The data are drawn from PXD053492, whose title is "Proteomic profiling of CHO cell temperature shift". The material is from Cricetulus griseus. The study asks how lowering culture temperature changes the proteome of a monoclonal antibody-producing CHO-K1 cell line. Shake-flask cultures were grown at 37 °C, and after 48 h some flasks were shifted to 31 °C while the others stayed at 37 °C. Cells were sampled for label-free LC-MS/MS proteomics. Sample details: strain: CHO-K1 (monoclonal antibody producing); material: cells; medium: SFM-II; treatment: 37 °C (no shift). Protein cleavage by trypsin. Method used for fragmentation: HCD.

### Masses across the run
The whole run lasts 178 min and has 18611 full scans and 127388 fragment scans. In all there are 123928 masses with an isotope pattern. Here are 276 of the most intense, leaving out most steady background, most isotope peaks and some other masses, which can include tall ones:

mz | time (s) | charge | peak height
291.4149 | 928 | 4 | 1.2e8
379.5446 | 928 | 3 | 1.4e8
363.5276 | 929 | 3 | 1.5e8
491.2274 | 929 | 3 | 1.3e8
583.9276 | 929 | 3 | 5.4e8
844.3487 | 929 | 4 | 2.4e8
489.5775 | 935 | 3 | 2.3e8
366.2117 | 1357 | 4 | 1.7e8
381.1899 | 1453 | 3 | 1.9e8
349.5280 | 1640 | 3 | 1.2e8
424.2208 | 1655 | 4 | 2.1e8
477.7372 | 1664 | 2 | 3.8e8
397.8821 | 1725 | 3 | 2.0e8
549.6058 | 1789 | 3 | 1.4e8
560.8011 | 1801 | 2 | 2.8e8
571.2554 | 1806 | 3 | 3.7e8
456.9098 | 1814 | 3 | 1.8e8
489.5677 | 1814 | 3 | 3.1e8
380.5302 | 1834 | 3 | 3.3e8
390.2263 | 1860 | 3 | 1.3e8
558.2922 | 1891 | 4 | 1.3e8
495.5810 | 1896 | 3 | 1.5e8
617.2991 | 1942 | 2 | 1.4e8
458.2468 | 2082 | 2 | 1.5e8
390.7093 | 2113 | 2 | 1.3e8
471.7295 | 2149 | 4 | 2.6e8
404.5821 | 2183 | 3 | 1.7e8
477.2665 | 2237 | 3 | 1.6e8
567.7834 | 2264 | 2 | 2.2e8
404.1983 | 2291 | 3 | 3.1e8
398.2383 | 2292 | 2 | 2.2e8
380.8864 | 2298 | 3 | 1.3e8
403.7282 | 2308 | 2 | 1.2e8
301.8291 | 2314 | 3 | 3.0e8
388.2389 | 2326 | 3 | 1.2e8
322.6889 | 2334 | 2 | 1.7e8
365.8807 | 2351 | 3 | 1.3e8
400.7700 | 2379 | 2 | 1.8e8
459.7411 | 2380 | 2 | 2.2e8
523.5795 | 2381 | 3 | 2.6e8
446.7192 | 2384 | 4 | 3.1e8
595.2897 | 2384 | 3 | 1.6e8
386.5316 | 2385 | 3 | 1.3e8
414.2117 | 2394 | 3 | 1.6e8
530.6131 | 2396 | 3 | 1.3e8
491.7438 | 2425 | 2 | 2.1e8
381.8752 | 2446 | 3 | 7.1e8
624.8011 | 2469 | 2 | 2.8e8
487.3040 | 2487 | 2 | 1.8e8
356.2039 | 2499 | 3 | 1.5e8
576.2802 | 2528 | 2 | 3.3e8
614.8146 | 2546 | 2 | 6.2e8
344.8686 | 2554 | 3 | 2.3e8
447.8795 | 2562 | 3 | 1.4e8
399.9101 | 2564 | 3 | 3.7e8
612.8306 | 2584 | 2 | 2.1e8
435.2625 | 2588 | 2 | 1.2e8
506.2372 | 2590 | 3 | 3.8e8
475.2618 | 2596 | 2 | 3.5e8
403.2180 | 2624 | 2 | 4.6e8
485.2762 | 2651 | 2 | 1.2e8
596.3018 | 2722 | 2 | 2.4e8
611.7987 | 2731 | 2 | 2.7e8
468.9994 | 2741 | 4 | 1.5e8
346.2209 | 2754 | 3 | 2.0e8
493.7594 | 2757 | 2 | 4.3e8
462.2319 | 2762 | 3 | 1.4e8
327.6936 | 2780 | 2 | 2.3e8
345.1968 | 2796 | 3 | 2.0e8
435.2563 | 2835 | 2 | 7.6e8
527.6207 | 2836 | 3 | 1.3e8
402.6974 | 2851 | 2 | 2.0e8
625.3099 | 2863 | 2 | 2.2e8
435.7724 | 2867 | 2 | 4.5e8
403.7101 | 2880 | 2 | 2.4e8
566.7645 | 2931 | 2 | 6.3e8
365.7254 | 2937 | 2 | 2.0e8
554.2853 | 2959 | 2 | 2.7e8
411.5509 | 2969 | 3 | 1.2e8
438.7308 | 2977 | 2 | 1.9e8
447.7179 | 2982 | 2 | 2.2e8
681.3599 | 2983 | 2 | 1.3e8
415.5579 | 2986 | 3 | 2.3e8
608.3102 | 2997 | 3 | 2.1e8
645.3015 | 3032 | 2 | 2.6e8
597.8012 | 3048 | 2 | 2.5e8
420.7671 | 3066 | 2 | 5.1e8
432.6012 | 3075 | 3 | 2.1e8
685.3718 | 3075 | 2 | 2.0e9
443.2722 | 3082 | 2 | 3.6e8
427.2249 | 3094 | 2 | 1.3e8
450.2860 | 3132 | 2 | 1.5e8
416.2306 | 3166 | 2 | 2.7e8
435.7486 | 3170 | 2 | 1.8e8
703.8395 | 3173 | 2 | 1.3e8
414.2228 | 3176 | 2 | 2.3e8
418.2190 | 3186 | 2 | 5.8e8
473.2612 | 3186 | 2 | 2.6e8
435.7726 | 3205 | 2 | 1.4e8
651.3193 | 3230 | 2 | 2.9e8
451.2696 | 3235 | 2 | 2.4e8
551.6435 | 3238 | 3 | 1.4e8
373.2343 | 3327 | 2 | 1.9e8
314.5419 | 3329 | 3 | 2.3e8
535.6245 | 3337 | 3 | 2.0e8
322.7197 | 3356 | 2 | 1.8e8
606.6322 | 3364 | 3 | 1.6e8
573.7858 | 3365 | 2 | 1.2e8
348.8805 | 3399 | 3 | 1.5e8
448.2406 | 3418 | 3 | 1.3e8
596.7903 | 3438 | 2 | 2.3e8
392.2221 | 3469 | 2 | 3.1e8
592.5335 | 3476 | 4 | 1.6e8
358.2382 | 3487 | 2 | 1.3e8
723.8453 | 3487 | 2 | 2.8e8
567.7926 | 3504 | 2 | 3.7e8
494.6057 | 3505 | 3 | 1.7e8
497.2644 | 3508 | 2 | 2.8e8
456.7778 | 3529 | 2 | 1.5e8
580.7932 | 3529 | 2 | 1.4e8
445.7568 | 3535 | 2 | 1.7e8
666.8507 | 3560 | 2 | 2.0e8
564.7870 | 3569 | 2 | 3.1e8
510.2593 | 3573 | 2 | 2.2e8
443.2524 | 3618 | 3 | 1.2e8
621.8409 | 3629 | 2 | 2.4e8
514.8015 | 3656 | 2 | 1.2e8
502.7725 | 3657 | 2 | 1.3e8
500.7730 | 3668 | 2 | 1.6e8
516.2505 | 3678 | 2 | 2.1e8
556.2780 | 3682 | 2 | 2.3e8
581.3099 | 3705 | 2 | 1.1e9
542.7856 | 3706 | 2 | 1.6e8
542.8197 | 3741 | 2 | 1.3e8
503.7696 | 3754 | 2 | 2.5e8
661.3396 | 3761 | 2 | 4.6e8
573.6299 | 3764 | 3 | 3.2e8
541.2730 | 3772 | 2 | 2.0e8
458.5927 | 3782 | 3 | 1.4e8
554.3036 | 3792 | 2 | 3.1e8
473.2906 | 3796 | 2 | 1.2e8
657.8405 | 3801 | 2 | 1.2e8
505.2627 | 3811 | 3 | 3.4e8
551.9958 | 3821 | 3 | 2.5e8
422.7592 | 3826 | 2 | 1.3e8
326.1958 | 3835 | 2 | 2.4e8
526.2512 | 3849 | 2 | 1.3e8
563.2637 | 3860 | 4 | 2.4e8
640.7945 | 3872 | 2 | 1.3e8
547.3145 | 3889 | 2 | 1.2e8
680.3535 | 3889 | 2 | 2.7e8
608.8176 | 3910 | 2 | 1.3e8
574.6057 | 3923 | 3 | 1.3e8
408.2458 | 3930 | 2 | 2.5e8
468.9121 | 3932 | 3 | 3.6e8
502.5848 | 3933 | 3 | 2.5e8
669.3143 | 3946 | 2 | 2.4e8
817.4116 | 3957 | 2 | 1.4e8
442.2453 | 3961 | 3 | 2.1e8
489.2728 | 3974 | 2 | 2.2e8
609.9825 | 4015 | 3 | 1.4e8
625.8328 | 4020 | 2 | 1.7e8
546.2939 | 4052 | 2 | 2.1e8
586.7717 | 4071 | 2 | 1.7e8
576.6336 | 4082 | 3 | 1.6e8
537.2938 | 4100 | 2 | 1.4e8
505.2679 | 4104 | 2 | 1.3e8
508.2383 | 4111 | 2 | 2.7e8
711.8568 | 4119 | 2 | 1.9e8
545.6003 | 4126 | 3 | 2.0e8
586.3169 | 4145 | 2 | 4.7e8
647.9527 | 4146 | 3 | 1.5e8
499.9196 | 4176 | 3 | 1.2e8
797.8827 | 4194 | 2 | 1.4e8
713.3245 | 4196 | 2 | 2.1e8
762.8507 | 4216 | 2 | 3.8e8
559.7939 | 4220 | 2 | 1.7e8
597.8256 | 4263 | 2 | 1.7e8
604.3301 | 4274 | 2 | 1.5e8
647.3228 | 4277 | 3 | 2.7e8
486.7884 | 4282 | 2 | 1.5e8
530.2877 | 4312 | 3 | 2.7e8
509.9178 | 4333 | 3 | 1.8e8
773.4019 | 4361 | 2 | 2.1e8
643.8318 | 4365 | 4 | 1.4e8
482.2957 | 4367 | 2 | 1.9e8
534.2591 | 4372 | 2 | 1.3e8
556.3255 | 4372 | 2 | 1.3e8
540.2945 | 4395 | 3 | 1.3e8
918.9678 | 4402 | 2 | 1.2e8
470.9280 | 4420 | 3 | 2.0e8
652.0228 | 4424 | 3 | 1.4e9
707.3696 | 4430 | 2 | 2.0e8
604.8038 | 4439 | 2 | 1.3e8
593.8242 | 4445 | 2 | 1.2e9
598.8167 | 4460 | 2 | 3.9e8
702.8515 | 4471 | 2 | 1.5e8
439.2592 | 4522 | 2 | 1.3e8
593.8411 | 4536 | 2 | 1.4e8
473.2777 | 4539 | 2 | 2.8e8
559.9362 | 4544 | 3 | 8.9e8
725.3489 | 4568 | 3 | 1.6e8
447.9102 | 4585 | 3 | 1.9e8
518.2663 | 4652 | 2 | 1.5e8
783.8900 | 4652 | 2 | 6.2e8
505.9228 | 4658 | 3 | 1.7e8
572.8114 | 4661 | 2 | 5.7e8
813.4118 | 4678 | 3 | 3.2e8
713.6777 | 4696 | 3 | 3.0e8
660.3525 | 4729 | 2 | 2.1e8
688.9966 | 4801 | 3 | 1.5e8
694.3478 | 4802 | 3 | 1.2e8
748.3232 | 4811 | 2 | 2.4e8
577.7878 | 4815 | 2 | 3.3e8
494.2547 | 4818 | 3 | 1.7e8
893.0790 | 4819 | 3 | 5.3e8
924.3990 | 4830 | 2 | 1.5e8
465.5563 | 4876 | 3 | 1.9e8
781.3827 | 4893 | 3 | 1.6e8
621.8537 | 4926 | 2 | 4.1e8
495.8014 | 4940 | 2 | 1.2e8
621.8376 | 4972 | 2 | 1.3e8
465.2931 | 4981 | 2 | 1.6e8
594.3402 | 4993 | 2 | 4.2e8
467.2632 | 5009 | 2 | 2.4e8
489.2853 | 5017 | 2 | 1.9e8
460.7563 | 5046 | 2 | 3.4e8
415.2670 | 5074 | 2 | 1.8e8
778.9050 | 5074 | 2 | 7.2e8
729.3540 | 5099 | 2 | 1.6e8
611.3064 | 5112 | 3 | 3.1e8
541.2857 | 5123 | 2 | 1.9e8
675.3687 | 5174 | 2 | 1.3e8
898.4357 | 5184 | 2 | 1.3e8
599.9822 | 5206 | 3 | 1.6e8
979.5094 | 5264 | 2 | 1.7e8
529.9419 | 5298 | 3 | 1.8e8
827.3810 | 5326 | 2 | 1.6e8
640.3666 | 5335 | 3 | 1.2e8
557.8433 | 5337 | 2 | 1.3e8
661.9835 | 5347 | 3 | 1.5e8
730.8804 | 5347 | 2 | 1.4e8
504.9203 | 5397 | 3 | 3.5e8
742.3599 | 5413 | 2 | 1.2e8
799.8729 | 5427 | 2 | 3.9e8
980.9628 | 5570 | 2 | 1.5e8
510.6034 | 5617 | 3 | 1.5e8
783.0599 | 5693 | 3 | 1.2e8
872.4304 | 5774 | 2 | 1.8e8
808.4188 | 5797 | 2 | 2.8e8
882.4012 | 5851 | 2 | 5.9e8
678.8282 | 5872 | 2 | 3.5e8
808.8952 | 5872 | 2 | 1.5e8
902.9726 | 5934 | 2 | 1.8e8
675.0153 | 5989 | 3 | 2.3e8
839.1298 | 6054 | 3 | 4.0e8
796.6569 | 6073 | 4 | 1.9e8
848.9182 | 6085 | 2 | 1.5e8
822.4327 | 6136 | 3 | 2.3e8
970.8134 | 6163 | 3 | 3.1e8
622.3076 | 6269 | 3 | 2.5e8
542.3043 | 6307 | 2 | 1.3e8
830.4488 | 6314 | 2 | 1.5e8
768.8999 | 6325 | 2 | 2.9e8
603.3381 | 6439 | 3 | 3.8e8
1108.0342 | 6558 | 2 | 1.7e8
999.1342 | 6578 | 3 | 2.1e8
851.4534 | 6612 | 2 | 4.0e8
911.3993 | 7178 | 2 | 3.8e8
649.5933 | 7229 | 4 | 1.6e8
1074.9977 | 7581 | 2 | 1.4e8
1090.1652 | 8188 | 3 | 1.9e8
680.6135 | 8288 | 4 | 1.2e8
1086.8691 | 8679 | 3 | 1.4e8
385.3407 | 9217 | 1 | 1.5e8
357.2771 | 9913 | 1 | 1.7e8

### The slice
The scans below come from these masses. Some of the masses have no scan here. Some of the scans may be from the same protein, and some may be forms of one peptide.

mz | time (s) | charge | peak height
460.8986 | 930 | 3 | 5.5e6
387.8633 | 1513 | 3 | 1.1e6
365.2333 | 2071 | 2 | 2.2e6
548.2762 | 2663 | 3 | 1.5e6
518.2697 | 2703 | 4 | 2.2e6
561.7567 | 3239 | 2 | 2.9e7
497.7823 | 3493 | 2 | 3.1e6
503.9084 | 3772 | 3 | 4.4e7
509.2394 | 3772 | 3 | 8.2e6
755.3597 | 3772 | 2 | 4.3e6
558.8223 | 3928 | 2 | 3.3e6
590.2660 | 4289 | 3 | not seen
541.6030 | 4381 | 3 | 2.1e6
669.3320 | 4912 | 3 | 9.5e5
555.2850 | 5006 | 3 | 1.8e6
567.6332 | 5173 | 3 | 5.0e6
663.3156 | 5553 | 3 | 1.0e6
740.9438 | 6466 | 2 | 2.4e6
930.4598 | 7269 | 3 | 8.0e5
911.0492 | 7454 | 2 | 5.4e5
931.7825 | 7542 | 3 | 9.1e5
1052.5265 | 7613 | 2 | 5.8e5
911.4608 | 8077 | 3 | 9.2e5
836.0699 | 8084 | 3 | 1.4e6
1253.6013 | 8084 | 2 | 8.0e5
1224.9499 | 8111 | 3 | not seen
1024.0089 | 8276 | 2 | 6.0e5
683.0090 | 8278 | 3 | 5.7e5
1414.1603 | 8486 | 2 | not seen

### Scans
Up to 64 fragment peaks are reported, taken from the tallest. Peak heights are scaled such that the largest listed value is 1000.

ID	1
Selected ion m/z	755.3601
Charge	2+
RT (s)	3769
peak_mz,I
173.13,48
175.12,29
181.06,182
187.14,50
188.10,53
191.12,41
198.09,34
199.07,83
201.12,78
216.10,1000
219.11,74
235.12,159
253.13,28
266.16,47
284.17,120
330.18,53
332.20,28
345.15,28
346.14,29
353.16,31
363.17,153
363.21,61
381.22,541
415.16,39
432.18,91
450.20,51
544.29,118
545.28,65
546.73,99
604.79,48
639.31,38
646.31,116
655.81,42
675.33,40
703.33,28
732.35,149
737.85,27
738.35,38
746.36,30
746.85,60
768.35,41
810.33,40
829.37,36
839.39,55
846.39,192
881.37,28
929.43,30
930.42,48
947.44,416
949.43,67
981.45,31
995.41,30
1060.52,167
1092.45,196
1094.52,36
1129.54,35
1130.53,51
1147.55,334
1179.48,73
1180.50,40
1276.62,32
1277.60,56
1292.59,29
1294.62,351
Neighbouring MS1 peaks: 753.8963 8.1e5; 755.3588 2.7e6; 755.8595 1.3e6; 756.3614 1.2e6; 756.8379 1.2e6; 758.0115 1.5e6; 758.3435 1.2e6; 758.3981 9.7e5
Candidate sequences:
1) SQFSLTNGMYPHK [99%]
Source protein: 60S ribosomal protein L6 (LOC100770677, A0A3L7HPP8)
Peaks accounted for: y(2) (284.17); y(3) (381.22); y(4) (544.29); y(5) (675.33); y(6) (732.35); y(7) (846.39); y(8) (947.44); y(9) (1060.52); y(10) (1147.55); y(11) (1294.62); b(2) (216.10); b(3) (363.17); b(4) (450.20); y(2)-H2O (266.16); y(3)-H2O (363.21); y(7)-NH3 (829.37); y(8)-H2O (929.43); y(8)-NH3 (930.42); y(10)-H2O (1129.54); y(10)-NH3 (1130.53); y(11)-H2O (1276.62); y(11)-NH3 (1277.60); y(12)-NH3++ (703.33); b(2)-H2O (198.09); b(2)-NH3 (199.07); b(3)-H2O (345.15); b(3)-NH3 (346.14); b(4)-H2O (432.18); b(6)-H2O (646.31); a(2) (188.10); p-H2O++ (746.36); internal-SL-CO (173.13); internal-SL (201.12); internal-PH (235.12)

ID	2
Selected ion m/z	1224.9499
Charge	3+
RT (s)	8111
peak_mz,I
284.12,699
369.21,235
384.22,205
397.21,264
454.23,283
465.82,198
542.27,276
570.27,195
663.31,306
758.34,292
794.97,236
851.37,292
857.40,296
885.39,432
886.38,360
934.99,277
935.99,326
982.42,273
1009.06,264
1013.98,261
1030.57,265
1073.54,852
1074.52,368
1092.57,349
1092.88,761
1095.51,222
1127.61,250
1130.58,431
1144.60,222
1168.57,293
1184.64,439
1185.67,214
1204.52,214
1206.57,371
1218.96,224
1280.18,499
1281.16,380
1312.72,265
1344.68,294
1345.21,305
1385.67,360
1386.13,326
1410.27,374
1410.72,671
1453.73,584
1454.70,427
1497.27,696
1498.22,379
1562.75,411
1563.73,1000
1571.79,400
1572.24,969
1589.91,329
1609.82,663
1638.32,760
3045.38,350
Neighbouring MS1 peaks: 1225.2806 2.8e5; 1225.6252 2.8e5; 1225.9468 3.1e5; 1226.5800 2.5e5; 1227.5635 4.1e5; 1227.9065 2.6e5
Candidate sequences:
1) GPELGPQSSMEGDVLDTLEALGYKGPLLEEQALSK selected as M+1 [90%]
Source protein: LOW QUALITY PROTEIN: protein FAM98B isoform X2 (Fam98b, A0A9J7JLZ0)
Peaks accounted for: y(9) (1030.57); y(10) (1127.61); y(11) (1184.64); y(12) (1312.72); y(21)++ (1144.60); y(24)++ (1280.18); y(25)++ (1344.68); y(27)++ (1453.73); y(28)++ (1497.27); y(30)++ (1609.82); y(31)++ (1638.32); b(3) (284.12); b(4) (397.21); b(5) (454.23); b(30)++ (1563.73); a(4) (369.21); p-NH3+++ (1218.96)

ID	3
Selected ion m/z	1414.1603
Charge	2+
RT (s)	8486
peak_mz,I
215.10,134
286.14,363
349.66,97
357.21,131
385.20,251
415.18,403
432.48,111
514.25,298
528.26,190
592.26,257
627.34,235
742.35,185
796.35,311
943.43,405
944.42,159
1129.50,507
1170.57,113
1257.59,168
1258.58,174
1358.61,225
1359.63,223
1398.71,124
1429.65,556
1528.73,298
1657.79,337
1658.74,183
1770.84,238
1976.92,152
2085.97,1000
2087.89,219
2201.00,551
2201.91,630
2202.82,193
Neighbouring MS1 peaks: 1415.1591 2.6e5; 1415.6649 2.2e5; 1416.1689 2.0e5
Candidate sequences:
1) VDAVEIDPSMLEVATQWFGFSQSDR [99%]
Source protein: eEF1A lysine and N-terminal methyltransferase (Mettl13, G3GZJ7)
Peaks accounted for: y(5) (592.26); y(7) (796.35); y(8) (943.43); y(9) (1129.50); y(10) (1257.59); y(11) (1358.61); y(12) (1429.65); y(13) (1528.73); y(14) (1657.79); y(15) (1770.84); y(18) (2085.97); y(19) (2201.00); b(2) (215.10); b(3) (286.14); b(4) (385.20); b(5) (514.25); b(6) (627.34); b(7) (742.35); b(11) (1170.57); a(4) (357.21); internal-DAVE (415.18); y(10) M+1 (1258.58)

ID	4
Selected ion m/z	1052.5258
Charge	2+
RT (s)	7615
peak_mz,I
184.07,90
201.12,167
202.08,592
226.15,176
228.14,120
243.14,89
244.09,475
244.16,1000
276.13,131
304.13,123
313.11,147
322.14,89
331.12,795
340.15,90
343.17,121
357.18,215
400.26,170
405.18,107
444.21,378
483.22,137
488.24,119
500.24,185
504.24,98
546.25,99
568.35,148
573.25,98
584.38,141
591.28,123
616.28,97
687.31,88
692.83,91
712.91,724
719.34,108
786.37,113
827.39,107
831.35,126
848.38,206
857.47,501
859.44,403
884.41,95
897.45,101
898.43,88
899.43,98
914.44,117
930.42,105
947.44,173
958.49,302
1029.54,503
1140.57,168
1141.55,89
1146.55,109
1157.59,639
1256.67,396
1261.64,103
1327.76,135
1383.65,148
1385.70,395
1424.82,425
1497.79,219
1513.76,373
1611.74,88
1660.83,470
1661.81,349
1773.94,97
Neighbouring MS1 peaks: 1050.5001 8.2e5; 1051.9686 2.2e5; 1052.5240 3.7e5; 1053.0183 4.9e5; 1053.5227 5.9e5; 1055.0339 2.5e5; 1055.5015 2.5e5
Candidate sequences:
1) NSEIFQEVQAVC[Carbamidomethyl]DALGVPK [90%]
Source protein: LOW QUALITY PROTEIN: protein FAM98B isoform X2 (Fam98b, A0A9J7JLZ0)
Peaks accounted for: y(2) (244.16); y(4) (400.26); y(6) (584.38); y(8) (859.44); y(9) (958.49); y(10) (1029.54); y(11) (1157.59); y(12) (1256.67); y(13) (1385.70); y(14) (1513.76); y(15) (1660.83); y(16) (1773.94); b(2) (202.08); b(3) (331.12); b(4) (444.21); b(5) (591.28); b(6) (719.34); b(7) (848.38); b(8) (947.44); b(10) (1146.55); y(2)-H2O (226.15); y(11)-NH3 (1140.57); b(2)-H2O (184.07); b(3)-H2O (313.11); b(7)-NH3 (831.35); b(8)-NH3 (930.42); internal-VQ (228.14); internal-EI (243.14); internal-FQ (276.13); internal-QEV (357.18); internal-FQE (405.18); internal-FQEV (504.24)

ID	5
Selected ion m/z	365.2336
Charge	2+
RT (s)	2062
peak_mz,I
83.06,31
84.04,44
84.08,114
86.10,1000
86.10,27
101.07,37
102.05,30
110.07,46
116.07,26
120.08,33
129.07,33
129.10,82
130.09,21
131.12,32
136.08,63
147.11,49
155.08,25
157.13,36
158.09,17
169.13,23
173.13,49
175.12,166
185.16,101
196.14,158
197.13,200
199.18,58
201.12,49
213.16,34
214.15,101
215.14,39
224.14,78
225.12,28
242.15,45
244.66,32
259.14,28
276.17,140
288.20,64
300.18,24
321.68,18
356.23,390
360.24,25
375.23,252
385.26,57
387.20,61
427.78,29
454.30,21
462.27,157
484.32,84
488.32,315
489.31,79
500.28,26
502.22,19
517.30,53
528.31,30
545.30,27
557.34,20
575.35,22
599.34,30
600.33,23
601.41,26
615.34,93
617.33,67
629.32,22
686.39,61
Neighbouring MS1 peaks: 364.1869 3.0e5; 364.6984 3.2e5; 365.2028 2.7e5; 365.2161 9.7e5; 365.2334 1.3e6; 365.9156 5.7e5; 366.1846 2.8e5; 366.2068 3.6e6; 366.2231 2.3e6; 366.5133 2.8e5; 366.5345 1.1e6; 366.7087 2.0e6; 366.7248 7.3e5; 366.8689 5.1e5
Candidate sequences:
1) AGILVTR [99%]
Source protein: F-box only protein 36 isoform X2 (Fbxo36, A0A9J7JCT1)
Peaks accounted for: y(1) (175.12); y(2) (276.17); y(3) (375.23); y(4) (488.32); y(4)++ (244.66); y(5) (601.41); b(2) (129.07); b(3) (242.15); b(5) (454.30); y(1)-NH3 (158.09); y(2)-NH3 (259.14); b(3)-H2O (224.14); a(2) (101.07); a(3) (214.15); p-H2O++ (356.23); internal-VT-CO (173.13); internal-LV-CO (185.16); internal-VT (201.12); internal-LV (213.16); imm(L/I) (86.10)

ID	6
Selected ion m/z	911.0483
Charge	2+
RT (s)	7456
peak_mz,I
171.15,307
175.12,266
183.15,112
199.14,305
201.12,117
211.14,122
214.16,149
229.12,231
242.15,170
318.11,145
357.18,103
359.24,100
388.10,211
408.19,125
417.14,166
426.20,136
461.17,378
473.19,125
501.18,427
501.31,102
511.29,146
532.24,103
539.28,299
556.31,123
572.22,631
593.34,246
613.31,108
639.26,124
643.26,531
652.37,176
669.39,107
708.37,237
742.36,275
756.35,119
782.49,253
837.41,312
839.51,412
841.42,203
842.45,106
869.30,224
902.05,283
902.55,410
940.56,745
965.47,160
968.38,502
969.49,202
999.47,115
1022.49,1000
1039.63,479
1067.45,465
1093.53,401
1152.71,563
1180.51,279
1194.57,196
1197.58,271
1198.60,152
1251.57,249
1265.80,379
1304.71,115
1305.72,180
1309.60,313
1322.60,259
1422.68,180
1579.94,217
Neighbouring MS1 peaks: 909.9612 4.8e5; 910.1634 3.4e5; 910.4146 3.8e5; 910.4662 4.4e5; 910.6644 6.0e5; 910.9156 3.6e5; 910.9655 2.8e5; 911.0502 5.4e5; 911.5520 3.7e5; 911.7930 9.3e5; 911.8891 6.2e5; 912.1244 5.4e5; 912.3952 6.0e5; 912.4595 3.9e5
Candidate sequences:
1) QLGSGLLLVTGPLALNRV [90%]
Source protein: 60S ribosomal protein L6 (LOC100770677, A0A3L7HPP8)
Peaks accounted for: y(4) (501.31); y(8) (839.51); y(9) (940.56); y(11) (1152.71); y(12) (1265.80); y(16) (1579.94); b(2) (242.15); b(6) (556.31); b(7) (669.39); b(8) (782.49); b(11) (1039.63); b(5)-NH3 (426.20); b(6)-NH3 (539.28); b(7)-NH3 (652.37); a(2) (214.16); p-H2O++ (902.05); p-NH3++ (902.55)

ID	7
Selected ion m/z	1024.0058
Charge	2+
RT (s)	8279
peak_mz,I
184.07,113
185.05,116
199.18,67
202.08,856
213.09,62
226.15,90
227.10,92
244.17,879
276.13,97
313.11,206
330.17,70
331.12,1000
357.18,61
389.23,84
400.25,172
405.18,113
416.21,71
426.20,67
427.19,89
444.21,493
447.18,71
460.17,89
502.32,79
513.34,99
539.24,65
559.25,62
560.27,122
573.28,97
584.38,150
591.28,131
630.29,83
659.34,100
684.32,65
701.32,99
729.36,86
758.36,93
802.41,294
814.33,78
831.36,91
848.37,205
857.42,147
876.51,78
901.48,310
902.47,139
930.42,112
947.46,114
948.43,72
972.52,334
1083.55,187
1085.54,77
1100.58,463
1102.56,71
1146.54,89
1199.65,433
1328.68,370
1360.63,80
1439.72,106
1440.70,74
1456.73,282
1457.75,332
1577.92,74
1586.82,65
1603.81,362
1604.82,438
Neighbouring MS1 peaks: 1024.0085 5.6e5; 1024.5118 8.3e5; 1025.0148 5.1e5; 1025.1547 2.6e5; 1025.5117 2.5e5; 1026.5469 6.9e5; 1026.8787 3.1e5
Relative to scan 4, this peptide measures about 57.04 Da lighter. Recurring here: that scan's b(4), b(5), b(7), b(8), b(10), y(2), y(4) and y(6). Moved by the same mass: scan 4's y(8) to 802.41, y(12) to 1199.65, y(13) to 1328.68, y(14) to 1456.73, y(15) to 1603.81.
Candidate sequences:
1) NSEIFQEVQAVCDALGVPK [99%]
Source protein: LOW QUALITY PROTEIN: protein FAM98B isoform X2 (Fam98b, A0A9J7JLZ0)
Peaks accounted for: y(2) (244.17); y(4) (400.25); y(5) (513.34); y(6) (584.38); y(8) (802.41); y(9) (901.48); y(10) (972.52); y(11) (1100.58); y(12) (1199.65); y(13) (1328.68); y(14) (1456.73); y(15) (1603.81); b(2) (202.08); b(3) (331.12); b(4) (444.21); b(5) (591.28); b(7) (848.37); b(8) (947.46); b(10) (1146.54); y(2)-H2O (226.15); y(11)-NH3 (1083.55); y(14)-NH3 (1439.72); b(2)-H2O (184.07); b(2)-NH3 (185.05); b(3)-H2O (313.11); b(4)-H2O (426.20); b(4)-NH3 (427.19); b(5)-H2O (573.28); b(6)-H2O (701.32); b(7)-NH3 (831.36); b(8)-NH3 (930.42); a(4) (416.21); internal-FQ (276.13); internal-QEV (357.18); internal-FQE (405.18); y(15) M+1 (1604.82)

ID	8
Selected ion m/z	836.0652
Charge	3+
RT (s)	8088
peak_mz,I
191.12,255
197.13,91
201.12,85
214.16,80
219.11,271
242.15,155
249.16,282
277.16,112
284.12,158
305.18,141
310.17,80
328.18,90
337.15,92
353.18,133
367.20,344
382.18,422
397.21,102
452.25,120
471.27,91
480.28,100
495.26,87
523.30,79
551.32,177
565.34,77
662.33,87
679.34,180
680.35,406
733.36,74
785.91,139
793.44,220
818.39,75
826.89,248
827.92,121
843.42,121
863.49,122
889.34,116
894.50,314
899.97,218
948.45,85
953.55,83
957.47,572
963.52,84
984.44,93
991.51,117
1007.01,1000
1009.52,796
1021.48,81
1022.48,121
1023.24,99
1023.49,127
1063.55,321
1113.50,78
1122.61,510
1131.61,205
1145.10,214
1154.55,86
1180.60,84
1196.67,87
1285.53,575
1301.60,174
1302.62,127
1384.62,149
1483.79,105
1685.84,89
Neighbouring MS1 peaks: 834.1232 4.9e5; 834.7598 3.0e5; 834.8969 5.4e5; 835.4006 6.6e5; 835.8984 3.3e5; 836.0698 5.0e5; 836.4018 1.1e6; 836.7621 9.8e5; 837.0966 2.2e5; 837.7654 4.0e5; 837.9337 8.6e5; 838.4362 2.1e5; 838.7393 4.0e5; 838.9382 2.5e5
Candidate sequences:
1) GPELGPQSSMEGDVLDTLEALGYK [99%]
Source protein: LOW QUALITY PROTEIN: protein FAM98B isoform X2 (Fam98b, A0A9J7JLZ0)
Peaks accounted for: y(2) (310.17); y(3) (367.20); y(4) (480.28); y(5) (551.32); y(6) (680.35); y(7) (793.44); y(8) (894.50); y(9) (1009.52); y(10) (1122.61); b(3) (284.12); b(4) (397.21); b(7) (679.34); b(10) (984.44); b(11) (1113.50); b(13) (1285.53); b(14) (1384.62); y(9)-H2O (991.51); y(15)-H2O++ (818.39); b(7)-NH3 (662.33); internal-ALG (242.15); internal-DVL (328.18)

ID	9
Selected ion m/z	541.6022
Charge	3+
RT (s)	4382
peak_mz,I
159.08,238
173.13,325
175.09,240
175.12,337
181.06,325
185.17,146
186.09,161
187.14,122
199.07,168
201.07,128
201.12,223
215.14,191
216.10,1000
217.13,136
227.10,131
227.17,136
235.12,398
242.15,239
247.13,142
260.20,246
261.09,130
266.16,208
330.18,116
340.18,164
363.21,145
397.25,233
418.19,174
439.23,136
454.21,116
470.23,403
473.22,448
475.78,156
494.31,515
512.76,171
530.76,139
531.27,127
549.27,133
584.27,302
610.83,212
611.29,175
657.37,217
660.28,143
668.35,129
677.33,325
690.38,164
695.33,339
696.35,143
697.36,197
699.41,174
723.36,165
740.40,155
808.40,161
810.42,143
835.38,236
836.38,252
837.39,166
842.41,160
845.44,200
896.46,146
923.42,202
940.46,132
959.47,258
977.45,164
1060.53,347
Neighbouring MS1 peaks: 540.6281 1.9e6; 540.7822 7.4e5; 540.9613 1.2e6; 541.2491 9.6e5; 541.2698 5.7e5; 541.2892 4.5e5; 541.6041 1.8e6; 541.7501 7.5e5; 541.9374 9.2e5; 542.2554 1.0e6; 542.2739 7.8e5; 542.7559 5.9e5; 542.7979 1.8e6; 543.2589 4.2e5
Relative to scan 1, the neutral mass is about 113.08 Da heavier. The peaks in common include scan 1's b(2). Shifted by that mass: scan 1's y(2) to 397.25 (y(3) here), y(3) to 494.31 (y(4) here), y(4) to 657.37 (y(5) here), y(6) to 845.44 (y(7) here), y(7) to 959.47 (y(8) here).
Candidate sequences:
1) SQFSLTNGMYPHKL [99%]
Source protein: 60S ribosomal protein L6 (LOC100770677, A0A3L7HPP8)
Peaks accounted for: y(2) (260.20); y(3) (397.25); y(4) (494.31); y(5) (657.37); y(7) (845.44); y(8) (959.47); y(9) (1060.53); y(9)++ (530.76); b(2) (216.10); b(8) (835.38); b(2)-NH3 (199.07); internal-PHK (363.21); b(8) M+1 (836.38)

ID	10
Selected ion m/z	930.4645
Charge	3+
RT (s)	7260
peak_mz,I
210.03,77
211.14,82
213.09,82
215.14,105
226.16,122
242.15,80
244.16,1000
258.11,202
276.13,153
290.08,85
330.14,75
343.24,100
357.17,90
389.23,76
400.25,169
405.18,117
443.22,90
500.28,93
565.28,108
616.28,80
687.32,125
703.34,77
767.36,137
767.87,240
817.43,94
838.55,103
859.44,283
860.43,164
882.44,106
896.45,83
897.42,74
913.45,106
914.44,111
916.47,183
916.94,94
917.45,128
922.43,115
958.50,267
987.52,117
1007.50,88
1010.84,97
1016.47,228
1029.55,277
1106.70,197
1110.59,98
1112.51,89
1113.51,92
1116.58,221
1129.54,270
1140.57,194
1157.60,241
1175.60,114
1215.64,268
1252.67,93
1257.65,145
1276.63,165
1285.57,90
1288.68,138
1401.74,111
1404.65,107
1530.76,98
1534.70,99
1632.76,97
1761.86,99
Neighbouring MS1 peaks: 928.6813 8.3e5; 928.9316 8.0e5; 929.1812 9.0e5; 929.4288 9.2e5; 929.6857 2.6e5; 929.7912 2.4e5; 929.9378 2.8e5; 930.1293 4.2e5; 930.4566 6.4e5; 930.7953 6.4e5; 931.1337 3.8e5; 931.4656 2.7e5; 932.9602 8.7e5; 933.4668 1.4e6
Relative to scan 4, this peptide measures about 685.33 Da heavier. Shared peaks include that scan's y(2), y(4), y(8), y(9), y(10) and y(11). Moved by the same mass: scan 4's b(3) to 1016.47 (b(9) here), b(4) to 1129.54 (b(10) here), b(5) to 1276.63 (b(11) here), b(6) to 1404.65 (b(12) here), b(8) to 1632.76 (b(14) here).
Candidate sequences:
1) NSQLDKNSEIFQEVQAVC[Carbamidomethyl]DALGVPK [99%]
Source protein: LOW QUALITY PROTEIN: protein FAM98B isoform X2 (Fam98b, A0A9J7JLZ0)
Peaks accounted for: y(2) (244.16); y(3) (343.24); y(4) (400.25); y(8) (859.44); y(9) (958.50); y(10) (1029.55); y(11) (1157.60); y(20)++ (1116.58); b(3) (330.14); b(4) (443.22); b(9) (1016.47); b(10) (1129.54); b(10)++ (565.28); b(11) (1276.63); b(12) (1404.65); b(13)++ (767.36); b(14) (1632.76); y(2)-H2O (226.16); y(11)-NH3 (1140.57); b(10)-NH3 (1112.51); internal-QL (242.15); internal-QE (258.11); internal-FQ (276.13); internal-QLD (357.17); internal-FQE (405.18); b(13)++ M+1 (767.87); b(10)-NH3 M+1 (1113.51)

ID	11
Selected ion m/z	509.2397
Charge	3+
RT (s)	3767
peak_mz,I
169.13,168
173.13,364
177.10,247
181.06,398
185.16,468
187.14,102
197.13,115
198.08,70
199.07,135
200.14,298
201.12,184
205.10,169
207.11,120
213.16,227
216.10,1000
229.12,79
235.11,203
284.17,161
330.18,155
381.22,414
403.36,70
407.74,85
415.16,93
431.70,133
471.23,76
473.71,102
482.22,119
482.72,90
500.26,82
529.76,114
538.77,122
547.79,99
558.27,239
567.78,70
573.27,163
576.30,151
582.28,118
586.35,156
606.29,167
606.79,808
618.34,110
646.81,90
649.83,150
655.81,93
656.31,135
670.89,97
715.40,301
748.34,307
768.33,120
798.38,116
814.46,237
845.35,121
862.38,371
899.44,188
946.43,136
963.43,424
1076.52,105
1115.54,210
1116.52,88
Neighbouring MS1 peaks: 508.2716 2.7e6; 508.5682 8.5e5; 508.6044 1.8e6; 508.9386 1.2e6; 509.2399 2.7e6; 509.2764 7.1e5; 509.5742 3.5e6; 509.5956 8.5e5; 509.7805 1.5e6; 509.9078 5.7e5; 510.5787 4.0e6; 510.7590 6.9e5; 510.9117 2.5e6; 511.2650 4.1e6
Compared with scan 1, this peptide measures about 15.99 Da heavier. Recurring here: scan 1's b(2), y(2) and y(3). Shifted by that mass: that scan's y(6) to 748.34, y(7) to 862.38, y(8) to 963.43, y(9) to 1076.52.
Candidate sequences:
1) SQFSLTNGM[Oxidation]YPHK [99%]
Source protein: 60S ribosomal protein L6 (LOC100770677, A0A3L7HPP8)
Peaks accounted for: y(2) (284.17); y(3) (381.22); y(6) (748.34); y(7) (862.38); y(7)++ (431.70); y(8) (963.43); y(8)++ (482.22); y(9) (1076.52); y(9)++ (538.77); y(10)++ (582.28); y(11)++ (655.81); b(2) (216.10); y(7)-NH3 (845.35); y(8)-CH4SO (899.44); y(8)-NH3 (946.43); y(8)-NH3++ (473.71); y(9)-H2O++ (529.76); y(10)-H2O++ (573.27); y(11)-H2O++ (646.81); b(2)-H2O (198.08); b(2)-NH3 (199.07); y(11)++ M+1 (656.31)

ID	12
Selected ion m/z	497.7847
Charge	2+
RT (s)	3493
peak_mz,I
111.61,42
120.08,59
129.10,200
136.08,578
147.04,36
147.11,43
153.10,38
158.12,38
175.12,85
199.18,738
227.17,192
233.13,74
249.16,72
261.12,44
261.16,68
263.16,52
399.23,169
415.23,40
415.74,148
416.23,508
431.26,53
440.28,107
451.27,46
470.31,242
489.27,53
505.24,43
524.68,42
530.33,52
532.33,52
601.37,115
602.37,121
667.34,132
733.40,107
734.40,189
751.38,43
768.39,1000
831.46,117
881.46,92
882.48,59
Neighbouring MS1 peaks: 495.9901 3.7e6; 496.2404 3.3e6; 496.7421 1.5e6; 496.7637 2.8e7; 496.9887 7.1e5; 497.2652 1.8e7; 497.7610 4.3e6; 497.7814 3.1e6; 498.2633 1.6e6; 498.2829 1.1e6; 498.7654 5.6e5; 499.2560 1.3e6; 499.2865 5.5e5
Candidate sequences:
1) IITSELYR [70%]
Source protein: Translation initiation factor eIF2B subunit epsilon (A0A8C2LPW1), if the peptide is right
Peaks accounted for: y(1) (175.12); y(3) (451.27); y(5) (667.34); y(6) (768.39); b(2) (227.17); a(2) (199.18); p-NH3++ (489.27); imm(Y) (136.08)

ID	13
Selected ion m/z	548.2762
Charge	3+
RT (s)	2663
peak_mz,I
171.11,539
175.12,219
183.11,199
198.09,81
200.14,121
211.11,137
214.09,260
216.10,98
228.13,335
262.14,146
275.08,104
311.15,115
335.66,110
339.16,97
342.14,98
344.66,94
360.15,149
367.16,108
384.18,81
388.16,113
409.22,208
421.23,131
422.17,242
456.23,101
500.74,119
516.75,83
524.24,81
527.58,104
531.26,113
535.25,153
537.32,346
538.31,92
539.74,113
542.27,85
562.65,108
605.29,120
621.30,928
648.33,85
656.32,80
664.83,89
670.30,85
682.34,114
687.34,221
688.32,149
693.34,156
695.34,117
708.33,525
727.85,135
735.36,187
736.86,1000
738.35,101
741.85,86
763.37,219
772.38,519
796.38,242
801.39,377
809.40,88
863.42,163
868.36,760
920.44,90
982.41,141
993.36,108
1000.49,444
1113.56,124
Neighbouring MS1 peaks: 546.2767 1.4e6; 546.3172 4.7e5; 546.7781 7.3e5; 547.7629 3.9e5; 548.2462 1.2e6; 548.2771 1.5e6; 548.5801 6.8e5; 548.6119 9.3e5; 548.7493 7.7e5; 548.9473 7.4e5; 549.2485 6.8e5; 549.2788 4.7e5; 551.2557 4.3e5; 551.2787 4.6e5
Candidate sequences:
1) VASGSQIHQSLLC[Carbamidomethyl]DK [99%]
Source protein: Translation initiation factor eIF2B subunit epsilon (A0A8C2LPW1)
Peaks accounted for: y(2) (262.14); y(3) (422.17); y(4) (535.25); y(5) (648.33); y(6) (735.36); y(7) (863.42); y(8) (1000.49); y(8)++ (500.74); y(9) (1113.56); y(11)++ (664.83); y(12)++ (693.34); y(13)++ (736.86); y(14)++ (772.38); b(2) (171.11); y(11)-NH3++ (656.32); y(13)-H2O++ (727.85); b(5)-H2O (384.18); b(8)-NH3 (763.37); b(13)-H2O++ (682.34); p-H2O+++ (542.27); internal-ASG-H2O (198.09); internal-ASG (216.10); internal-SGSQ (360.15)
Likely also present: LNC[Carbamidomethyl]SPDSFR (2+), giving y(1) (175.12); b(2) (228.13); b(3) (388.16); y(3) (409.22); y(4) (524.24); y(5) (621.30); y(6) (708.33); y(7) (868.36)

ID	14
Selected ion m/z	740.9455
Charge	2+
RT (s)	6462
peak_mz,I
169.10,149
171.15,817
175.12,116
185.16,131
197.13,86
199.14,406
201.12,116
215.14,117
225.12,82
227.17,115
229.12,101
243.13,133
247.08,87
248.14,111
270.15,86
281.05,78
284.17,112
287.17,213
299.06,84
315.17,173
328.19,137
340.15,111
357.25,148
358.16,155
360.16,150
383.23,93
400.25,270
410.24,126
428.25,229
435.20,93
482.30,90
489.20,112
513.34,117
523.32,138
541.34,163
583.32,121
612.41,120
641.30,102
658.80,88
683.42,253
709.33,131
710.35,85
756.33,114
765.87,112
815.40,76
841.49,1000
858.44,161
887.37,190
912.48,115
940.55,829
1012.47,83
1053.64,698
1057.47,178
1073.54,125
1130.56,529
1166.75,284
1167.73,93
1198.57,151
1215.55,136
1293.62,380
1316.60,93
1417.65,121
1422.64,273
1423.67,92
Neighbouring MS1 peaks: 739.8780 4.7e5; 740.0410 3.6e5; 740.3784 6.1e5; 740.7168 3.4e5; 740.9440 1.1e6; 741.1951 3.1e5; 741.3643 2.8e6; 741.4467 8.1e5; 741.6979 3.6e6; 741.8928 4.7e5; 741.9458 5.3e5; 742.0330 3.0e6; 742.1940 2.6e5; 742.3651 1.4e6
Candidate sequences:
1) GSGLLLVTGPLALNR [90%]
Source protein: 60S ribosomal protein L6 (LOC100770677, A0A3L7HPP8)
Peaks accounted for: y(1) (175.12); y(6) (683.42); y(8) (841.49); y(9) (940.55); y(10) (1053.64); b(4) (315.17); b(5) (428.25); b(6) (541.34); b(5)-H2O (410.24); b(6)-H2O (523.32); a(4) (287.17); a(5) (400.25); a(6) (513.34)

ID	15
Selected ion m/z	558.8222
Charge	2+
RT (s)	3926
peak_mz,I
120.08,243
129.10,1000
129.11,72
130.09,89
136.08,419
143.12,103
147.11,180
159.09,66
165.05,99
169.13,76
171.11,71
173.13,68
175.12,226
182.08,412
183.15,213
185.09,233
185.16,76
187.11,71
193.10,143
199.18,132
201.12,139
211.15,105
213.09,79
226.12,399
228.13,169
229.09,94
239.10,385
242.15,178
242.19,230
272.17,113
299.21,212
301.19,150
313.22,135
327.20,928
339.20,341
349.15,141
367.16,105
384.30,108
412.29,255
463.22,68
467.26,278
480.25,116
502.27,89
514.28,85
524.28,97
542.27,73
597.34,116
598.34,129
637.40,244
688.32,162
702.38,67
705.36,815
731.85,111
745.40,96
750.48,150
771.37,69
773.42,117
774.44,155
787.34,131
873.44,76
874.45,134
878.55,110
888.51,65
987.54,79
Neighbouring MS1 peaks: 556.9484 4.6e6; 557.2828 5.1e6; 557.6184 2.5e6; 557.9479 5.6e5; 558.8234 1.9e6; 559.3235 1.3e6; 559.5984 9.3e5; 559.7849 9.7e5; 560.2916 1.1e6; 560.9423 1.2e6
Candidate sequences:
1) IKAVPQLQGY [99%]
Source protein: 60S ribosomal protein L6 (LOC100770677, A0A3L7HPP8)
Peaks accounted for: y(1) (182.08); y(2) (239.10); y(3) (367.16); y(4) (480.25); y(6) (705.36); y(9)++ (502.27); b(2) (242.19); b(3) (313.22); b(4) (412.29); b(6) (637.40); b(7) (750.48); b(8) (878.55); y(3)-H2O (349.15); y(4)-NH3 (463.22); y(6)-NH3 (688.32); a(4) (384.30); internal-KAV (299.21); internal-PQL (339.20); internal-PQLQ (467.26); internal-PQLQG (524.28); imm(Y) (136.08)

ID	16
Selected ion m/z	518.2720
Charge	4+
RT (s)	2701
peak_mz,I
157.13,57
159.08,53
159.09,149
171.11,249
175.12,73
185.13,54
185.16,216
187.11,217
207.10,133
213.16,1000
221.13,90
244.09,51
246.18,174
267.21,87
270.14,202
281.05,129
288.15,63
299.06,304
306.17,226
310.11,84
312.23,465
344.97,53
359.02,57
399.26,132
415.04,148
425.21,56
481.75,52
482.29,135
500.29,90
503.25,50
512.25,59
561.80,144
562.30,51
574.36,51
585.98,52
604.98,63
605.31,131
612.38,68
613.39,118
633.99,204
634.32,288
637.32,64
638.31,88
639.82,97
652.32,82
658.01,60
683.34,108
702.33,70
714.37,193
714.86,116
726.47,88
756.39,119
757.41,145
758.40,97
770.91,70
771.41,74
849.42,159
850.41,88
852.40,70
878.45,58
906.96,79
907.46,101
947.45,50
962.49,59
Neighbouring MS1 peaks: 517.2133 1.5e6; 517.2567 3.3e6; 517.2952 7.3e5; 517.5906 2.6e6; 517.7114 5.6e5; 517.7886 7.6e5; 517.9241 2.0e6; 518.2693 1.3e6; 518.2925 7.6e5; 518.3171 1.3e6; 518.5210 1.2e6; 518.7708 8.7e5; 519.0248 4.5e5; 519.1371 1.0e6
Compared with scan 13, the neutral mass is about 427.25 Da heavier. The peaks in common include scan 13's b(2). Moved by the same mass, divided by the ion's charge: scan 13's y(3) to 849.42 (y(7) here), y(4) to 962.49 (y(8) here), y(8)++ to 714.37 (y(12)++ here), y(11)++ to 878.45 (y(15)++ here), y(12)++ to 906.96 (y(16)++ here).
Candidate sequences:
1) VASGSQIHQSLLC[Carbamidomethyl]DKAEVK [99%]
Source protein: Translation initiation factor eIF2B subunit epsilon (A0A8C2LPW1)
Peaks accounted for: y(2) (246.18); y(5) (574.36); y(7) (849.42); y(7)++ (425.21); y(8) (962.49); y(8)++ (481.75); y(12)++ (714.37); y(13)++ (770.91); y(15)++ (878.45); y(15)+++ (585.98); y(16)++ (906.96); y(16)+++ (604.98); y(17)+++ (633.99); b(2) (171.11); y(11)-NH3++ (637.32); b(6)-H2O (512.25); y(16)+++ M+1 (605.31); y(17)+++ M+1 (634.32); y(16)++ M+1 (907.46)

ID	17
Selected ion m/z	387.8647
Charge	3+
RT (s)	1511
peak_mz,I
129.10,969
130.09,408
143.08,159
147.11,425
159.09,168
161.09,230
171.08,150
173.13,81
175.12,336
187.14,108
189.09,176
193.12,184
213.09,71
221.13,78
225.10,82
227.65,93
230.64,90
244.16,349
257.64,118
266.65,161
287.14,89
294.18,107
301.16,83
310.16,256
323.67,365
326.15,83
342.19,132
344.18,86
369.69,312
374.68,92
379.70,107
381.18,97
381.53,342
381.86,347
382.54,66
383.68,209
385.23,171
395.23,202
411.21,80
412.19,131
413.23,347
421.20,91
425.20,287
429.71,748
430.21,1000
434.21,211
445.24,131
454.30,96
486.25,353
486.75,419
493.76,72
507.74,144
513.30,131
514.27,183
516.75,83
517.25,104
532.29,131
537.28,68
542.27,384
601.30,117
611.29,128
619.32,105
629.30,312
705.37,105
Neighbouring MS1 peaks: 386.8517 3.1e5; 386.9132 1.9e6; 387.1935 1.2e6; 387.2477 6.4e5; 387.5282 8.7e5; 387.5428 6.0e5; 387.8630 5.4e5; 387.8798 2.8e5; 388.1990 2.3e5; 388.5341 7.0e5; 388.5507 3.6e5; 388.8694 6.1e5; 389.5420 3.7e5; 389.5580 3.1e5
Candidate sequences: not identified

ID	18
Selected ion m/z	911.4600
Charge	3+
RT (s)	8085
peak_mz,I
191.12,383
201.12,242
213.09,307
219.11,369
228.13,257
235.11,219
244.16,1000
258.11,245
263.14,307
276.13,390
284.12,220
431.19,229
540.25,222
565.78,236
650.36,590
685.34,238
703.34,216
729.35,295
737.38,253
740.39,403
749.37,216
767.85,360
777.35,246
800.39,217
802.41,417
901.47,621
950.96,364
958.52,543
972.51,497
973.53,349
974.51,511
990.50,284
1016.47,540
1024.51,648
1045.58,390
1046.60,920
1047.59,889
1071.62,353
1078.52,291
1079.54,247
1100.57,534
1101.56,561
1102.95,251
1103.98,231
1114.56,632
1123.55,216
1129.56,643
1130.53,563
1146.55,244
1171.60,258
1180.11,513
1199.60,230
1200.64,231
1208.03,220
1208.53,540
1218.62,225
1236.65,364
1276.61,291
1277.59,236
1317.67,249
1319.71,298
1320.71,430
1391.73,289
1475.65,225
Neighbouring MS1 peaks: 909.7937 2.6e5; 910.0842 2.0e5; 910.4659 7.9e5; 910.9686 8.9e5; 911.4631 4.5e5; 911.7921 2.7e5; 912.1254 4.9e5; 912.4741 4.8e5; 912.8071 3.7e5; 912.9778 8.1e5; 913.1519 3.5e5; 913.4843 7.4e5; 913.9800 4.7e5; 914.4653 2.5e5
Compared with scan 10, this peptide measures about 57.01 Da lighter. Shared peaks include that scan's b(9), b(10), b(11) and y(2). Shifted by that mass: scan 10's y(8) to 802.41, y(9) to 901.47, y(11) to 1100.57.
Candidate sequences:
1) NSQLDKNSEIFQEVQAVCDALGVPK [90%]
Source protein: LOW QUALITY PROTEIN: protein FAM98B isoform X2 (Fam98b, A0A9J7JLZ0)
Peaks accounted for: y(2) (244.16); y(8) (802.41); y(9) (901.47); y(10) (972.51); y(11) (1100.57); b(7) (800.39); b(9) (1016.47); b(10) (1129.56); b(11) (1276.61); y(20)-NH3++ (1079.54); y(11) M+1 (1101.56)

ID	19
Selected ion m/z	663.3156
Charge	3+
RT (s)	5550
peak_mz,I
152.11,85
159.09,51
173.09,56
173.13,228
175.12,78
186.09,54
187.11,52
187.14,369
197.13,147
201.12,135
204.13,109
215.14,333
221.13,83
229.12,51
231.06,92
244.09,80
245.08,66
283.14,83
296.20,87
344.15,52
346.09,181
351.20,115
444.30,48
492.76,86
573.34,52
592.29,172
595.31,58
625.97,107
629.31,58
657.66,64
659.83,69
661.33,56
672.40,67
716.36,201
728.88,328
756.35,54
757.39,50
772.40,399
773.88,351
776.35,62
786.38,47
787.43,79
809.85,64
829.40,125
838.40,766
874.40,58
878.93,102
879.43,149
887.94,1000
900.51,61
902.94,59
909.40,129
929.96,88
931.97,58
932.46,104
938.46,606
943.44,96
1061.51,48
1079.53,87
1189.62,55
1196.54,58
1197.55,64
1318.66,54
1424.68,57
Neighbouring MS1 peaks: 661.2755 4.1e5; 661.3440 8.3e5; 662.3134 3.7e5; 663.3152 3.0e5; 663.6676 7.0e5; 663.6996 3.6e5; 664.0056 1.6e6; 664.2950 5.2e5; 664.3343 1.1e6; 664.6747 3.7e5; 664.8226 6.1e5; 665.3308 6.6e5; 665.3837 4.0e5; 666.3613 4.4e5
Candidate sequences:
1) DDDVSPFLDGLEERPQR [90%]
Source protein: Proteasome subunit alpha type (Psma1, A0A8C2MK46)
Peaks accounted for: y(1) (175.12); y(8)++ (492.76); y(12)++ (728.88); y(13)++ (772.40); y(15)++ (879.43); b(2) (231.06); b(3) (346.09)

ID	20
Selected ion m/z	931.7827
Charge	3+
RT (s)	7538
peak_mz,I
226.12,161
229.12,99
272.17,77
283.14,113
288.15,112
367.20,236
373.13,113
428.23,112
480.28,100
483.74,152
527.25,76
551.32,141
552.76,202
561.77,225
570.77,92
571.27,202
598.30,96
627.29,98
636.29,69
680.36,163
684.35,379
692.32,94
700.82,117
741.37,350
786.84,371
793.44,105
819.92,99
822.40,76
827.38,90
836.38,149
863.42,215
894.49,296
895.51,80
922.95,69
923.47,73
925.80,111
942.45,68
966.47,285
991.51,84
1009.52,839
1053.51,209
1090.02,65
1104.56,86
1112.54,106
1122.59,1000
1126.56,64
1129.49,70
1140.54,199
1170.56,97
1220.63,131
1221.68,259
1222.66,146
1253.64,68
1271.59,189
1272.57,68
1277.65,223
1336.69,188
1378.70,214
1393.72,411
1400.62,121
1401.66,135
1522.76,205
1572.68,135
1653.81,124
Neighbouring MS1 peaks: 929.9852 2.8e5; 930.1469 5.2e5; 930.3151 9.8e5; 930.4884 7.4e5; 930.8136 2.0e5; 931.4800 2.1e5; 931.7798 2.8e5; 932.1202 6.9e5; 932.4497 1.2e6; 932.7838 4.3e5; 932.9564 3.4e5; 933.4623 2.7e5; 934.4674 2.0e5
Compared with scan 8, the neutral mass is about 287.15 Da heavier. Shared peaks include scan 8's y(3), y(4), y(5), y(6), y(7), y(8), y(9) and y(10). Moved by the same mass: scan 8's b(3) to 571.27 (b(5) here), b(4) to 684.35 (b(6) here), b(10) to 1271.59 (b(12) here), b(13) to 1572.68 (b(15) here).
Candidate sequences:
1) MRGPELGPQSSMEGDVLDTLEALGYK [99%]
Source protein: LOW QUALITY PROTEIN: protein FAM98B isoform X2 (Fam98b, A0A9J7JLZ0)
Peaks accounted for: y(3) (367.20); y(4) (480.28); y(5) (551.32); y(6) (680.36); y(7) (793.44); y(8) (894.49); y(9) (1009.52); y(10) (1122.59); y(11) (1221.68); y(12) (1336.69); y(13) (1393.72); y(14) (1522.76); y(15) (1653.81); b(2) (288.15); b(5) (571.27); b(6) (684.35); b(7) (741.37); b(9) (966.47); b(9)++ (483.74); b(10) (1053.51); b(10)++ (527.25); b(11) (1140.54); b(11)++ (570.77); b(12) (1271.59); b(12)++ (636.29); b(13) (1400.62); b(13)++ (700.82); b(15) (1572.68); b(15)++ (786.84); b(16)++ (836.38); y(9)-H2O (991.51); b(11)-H2O++ (561.77); b(12)-H2O++ (627.29); b(13)-NH3++ (692.32); b(16)-H2O++ (827.38); p-H2O+++ (925.80); internal-PQ (226.12); internal-LD (229.12); internal-GPQ (283.14)
Likely also present: ENEITGPFLPFLDESR (2+), giving b(3) (373.13); y(7) (863.42); y(10) (1220.63); y(11) (1277.65); y(12) (1378.70)

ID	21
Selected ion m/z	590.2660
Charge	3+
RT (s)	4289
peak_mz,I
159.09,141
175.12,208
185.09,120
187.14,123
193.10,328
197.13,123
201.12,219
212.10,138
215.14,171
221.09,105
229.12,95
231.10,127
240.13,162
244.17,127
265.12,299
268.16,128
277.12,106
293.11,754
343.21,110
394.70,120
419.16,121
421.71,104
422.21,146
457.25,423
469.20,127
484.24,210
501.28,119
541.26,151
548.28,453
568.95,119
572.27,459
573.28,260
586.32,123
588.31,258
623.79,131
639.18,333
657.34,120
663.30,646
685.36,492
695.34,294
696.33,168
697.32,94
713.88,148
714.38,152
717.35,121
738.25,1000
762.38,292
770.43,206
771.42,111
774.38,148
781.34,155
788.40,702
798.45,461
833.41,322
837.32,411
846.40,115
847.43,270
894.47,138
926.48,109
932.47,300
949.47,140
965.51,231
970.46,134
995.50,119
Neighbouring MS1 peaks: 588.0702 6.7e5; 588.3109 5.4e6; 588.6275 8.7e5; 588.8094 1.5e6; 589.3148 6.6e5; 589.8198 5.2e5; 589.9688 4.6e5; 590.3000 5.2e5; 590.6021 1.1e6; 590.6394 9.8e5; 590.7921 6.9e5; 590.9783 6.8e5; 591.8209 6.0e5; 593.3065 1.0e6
Candidate sequences:
1) C[Carbamidomethyl]HEDN[Ammonia-loss]VVVAVDSATNR [70%]
Source protein: Translation initiation factor eIF2B subunit epsilon (A0A8C2LPW1), if the peptide is right
Peaks accounted for: y(1) (175.12); y(5) (548.28); y(6) (663.30); y(7) (762.38); y(8) (833.41); y(9) (932.47); b(5) (639.18); b(6) (738.25); b(7) (837.32); b(7)++ (419.16)

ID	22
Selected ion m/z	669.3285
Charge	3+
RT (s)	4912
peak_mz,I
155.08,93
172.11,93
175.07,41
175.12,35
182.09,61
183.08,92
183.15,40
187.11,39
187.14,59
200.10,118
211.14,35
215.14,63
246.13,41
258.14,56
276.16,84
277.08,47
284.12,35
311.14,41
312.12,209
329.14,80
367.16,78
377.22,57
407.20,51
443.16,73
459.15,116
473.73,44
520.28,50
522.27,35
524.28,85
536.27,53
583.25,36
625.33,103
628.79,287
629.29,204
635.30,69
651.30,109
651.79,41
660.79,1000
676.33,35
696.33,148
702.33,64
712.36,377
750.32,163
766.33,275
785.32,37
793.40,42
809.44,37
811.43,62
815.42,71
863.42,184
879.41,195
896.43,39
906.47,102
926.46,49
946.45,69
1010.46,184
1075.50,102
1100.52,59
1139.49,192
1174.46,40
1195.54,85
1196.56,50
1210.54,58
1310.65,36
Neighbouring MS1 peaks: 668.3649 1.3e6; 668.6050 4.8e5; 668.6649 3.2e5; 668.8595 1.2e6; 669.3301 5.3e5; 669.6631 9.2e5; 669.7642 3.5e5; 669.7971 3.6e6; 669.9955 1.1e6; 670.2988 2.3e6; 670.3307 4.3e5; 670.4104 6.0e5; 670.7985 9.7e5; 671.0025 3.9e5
Candidate sequences:
1) SSGDVHLPISSDVSTFTTR [99%]
Source protein: Phosphatidylinositol-binding clathrin assembly protein (H671_3g9101, A0A061I9Y3)
Peaks accounted for: y(1) (175.12); y(3) (377.22); y(4) (524.28); y(5) (625.33); y(6) (712.36); y(7) (811.43); y(8) (926.46); y(10) (1100.52); y(12) (1310.65); b(2) (175.07); b(6) (583.25); b(7) (696.33); b(8) (793.40); b(9) (906.47); b(12) (1195.54); y(11)-NH3 (1196.56)
Likely also present: QAEMLDDLM[Oxidation]EK (2+), giving b(2) (200.10); y(2) (276.16); b(3) (329.14); y(4) (536.27); y(5) (651.30); y(6) (766.33); y(7) (879.41); y(8) (1010.46); y(9) (1139.49)

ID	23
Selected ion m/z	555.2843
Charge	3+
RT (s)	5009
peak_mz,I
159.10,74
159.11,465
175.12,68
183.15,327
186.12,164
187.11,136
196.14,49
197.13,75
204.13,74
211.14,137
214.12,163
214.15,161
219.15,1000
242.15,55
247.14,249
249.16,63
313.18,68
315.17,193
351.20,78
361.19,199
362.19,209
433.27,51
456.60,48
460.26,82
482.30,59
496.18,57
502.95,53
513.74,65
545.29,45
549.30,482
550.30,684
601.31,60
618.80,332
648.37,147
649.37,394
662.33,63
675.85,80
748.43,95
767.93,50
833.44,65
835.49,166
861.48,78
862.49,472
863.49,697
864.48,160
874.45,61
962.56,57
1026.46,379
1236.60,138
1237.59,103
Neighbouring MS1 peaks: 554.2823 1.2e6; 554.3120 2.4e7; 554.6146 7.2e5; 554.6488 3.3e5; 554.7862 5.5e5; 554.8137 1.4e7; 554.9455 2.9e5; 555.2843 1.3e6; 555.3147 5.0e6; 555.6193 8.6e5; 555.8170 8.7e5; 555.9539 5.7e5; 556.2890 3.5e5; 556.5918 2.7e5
Candidate sequences:
1) SVQIPIYDFTTHSR [90%]
Source protein: Uridine-cytidine kinase (Uckl1, A0A9J7JSL3)
Peaks accounted for: y(1) (175.12); y(5) (601.31); y(8) (1026.46); y(8)++ (513.74); y(10) (1236.60); y(10)++ (618.80); b(2) (187.11); b(3) (315.17); a(2) (159.11)
Likely also present: FVNVVPTFGK (2+), giving y(2) (204.13); b(2) (247.14); y(3) (351.20); b(3) (361.19); b(4) (460.26); y(5) (549.30); y(6) (648.37); y(8) (861.48)

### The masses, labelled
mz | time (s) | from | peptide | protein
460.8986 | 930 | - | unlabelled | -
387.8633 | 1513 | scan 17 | unlabelled | -
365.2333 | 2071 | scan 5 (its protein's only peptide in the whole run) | AGILVTR | Fbxo36 (rests on one peptide)
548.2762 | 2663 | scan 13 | VASGSQIHQSLLC[Carbamidomethyl]DK | Translation initiation factor eIF2B subunit epsilon (A0A8C2LPW1)
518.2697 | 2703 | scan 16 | VASGSQIHQSLLC[Carbamidomethyl]DKAEVK | Translation initiation factor eIF2B subunit epsilon (A0A8C2LPW1)
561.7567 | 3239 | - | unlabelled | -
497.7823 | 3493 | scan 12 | IITSELYR (uncertain) | Translation initiation factor eIF2B subunit epsilon (A0A8C2LPW1), if the peptide is right
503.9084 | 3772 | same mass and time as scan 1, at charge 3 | SQFSLTNGMYPHK | 60S ribosomal protein L6 (A0A3L7HPP8)
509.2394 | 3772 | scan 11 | SQFSLTNGM[Oxidation]YPHK | 60S ribosomal protein L6 (A0A3L7HPP8)
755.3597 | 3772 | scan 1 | SQFSLTNGMYPHK | 60S ribosomal protein L6 (A0A3L7HPP8)
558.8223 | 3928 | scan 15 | IKAVPQLQGY | 60S ribosomal protein L6 (A0A3L7HPP8)
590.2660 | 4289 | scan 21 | C[Carbamidomethyl]HEDN[Ammonia-loss]VVVAVDSATNR (uncertain) | Translation initiation factor eIF2B subunit epsilon (A0A8C2LPW1), if the peptide is right
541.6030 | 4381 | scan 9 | SQFSLTNGMYPHKL | 60S ribosomal protein L6 (A0A3L7HPP8)
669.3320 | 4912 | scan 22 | SSGDVHLPISSDVSTFTTR | Phosphatidylinositol-binding clathrin assembly protein (A0A061I9Y3)
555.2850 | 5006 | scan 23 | SVQIPIYDFTTHSR | Uckl1
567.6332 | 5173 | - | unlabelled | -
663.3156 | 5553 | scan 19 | DDDVSPFLDGLEERPQR | Psma1
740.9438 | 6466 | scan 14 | GSGLLLVTGPLALNR | 60S ribosomal protein L6 (A0A3L7HPP8)
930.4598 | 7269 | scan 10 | NSQLDKNSEIFQEVQAVC[Carbamidomethyl]DALGVPK | Fam98b
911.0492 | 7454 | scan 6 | QLGSGLLLVTGPLALNRV | 60S ribosomal protein L6 (A0A3L7HPP8)
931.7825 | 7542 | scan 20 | MRGPELGPQSSMEGDVLDTLEALGYK | Fam98b
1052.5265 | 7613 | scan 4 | NSEIFQEVQAVC[Carbamidomethyl]DALGVPK | Fam98b
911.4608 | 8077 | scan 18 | NSQLDKNSEIFQEVQAVCDALGVPK | Fam98b
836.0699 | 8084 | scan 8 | GPELGPQSSMEGDVLDTLEALGYK | Fam98b
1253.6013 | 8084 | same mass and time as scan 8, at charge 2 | GPELGPQSSMEGDVLDTLEALGYK | Fam98b
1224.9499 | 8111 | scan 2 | GPELGPQSSMEGDVLDTLEALGYKGPLLEEQALSK selected as M+1 | Fam98b
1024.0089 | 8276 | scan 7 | NSEIFQEVQAVCDALGVPK | Fam98b
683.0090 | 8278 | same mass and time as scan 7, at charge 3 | NSEIFQEVQAVCDALGVPK | Fam98b
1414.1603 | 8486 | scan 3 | VDAVEIDPSMLEVATQWFGFSQSDR | Mettl13

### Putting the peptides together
- Scans 1, 6, 9, 11, 14 and 15: 5 peptides of 60S ribosomal protein L6 (LOC100770677, A0A3L7HPP8). These scans cover residues 170-187, 264-273 and 276-289 of its 291 residues.
- Scans 2, 4, 7, 8, 10, 18 and 20: 5 peptides of LOW QUALITY PROTEIN: protein FAM98B isoform X2 (Fam98b, A0A9J7JLZ0). These scans cover residues 1-37 and 137-161 of its 428 residues.
- Scans 13 and 16: 2 peptides of Translation initiation factor eIF2B subunit epsilon (A0A8C2LPW1). These scans cover residues 398-416 of its 717 residues. Scans 12 and 21 may belong here too.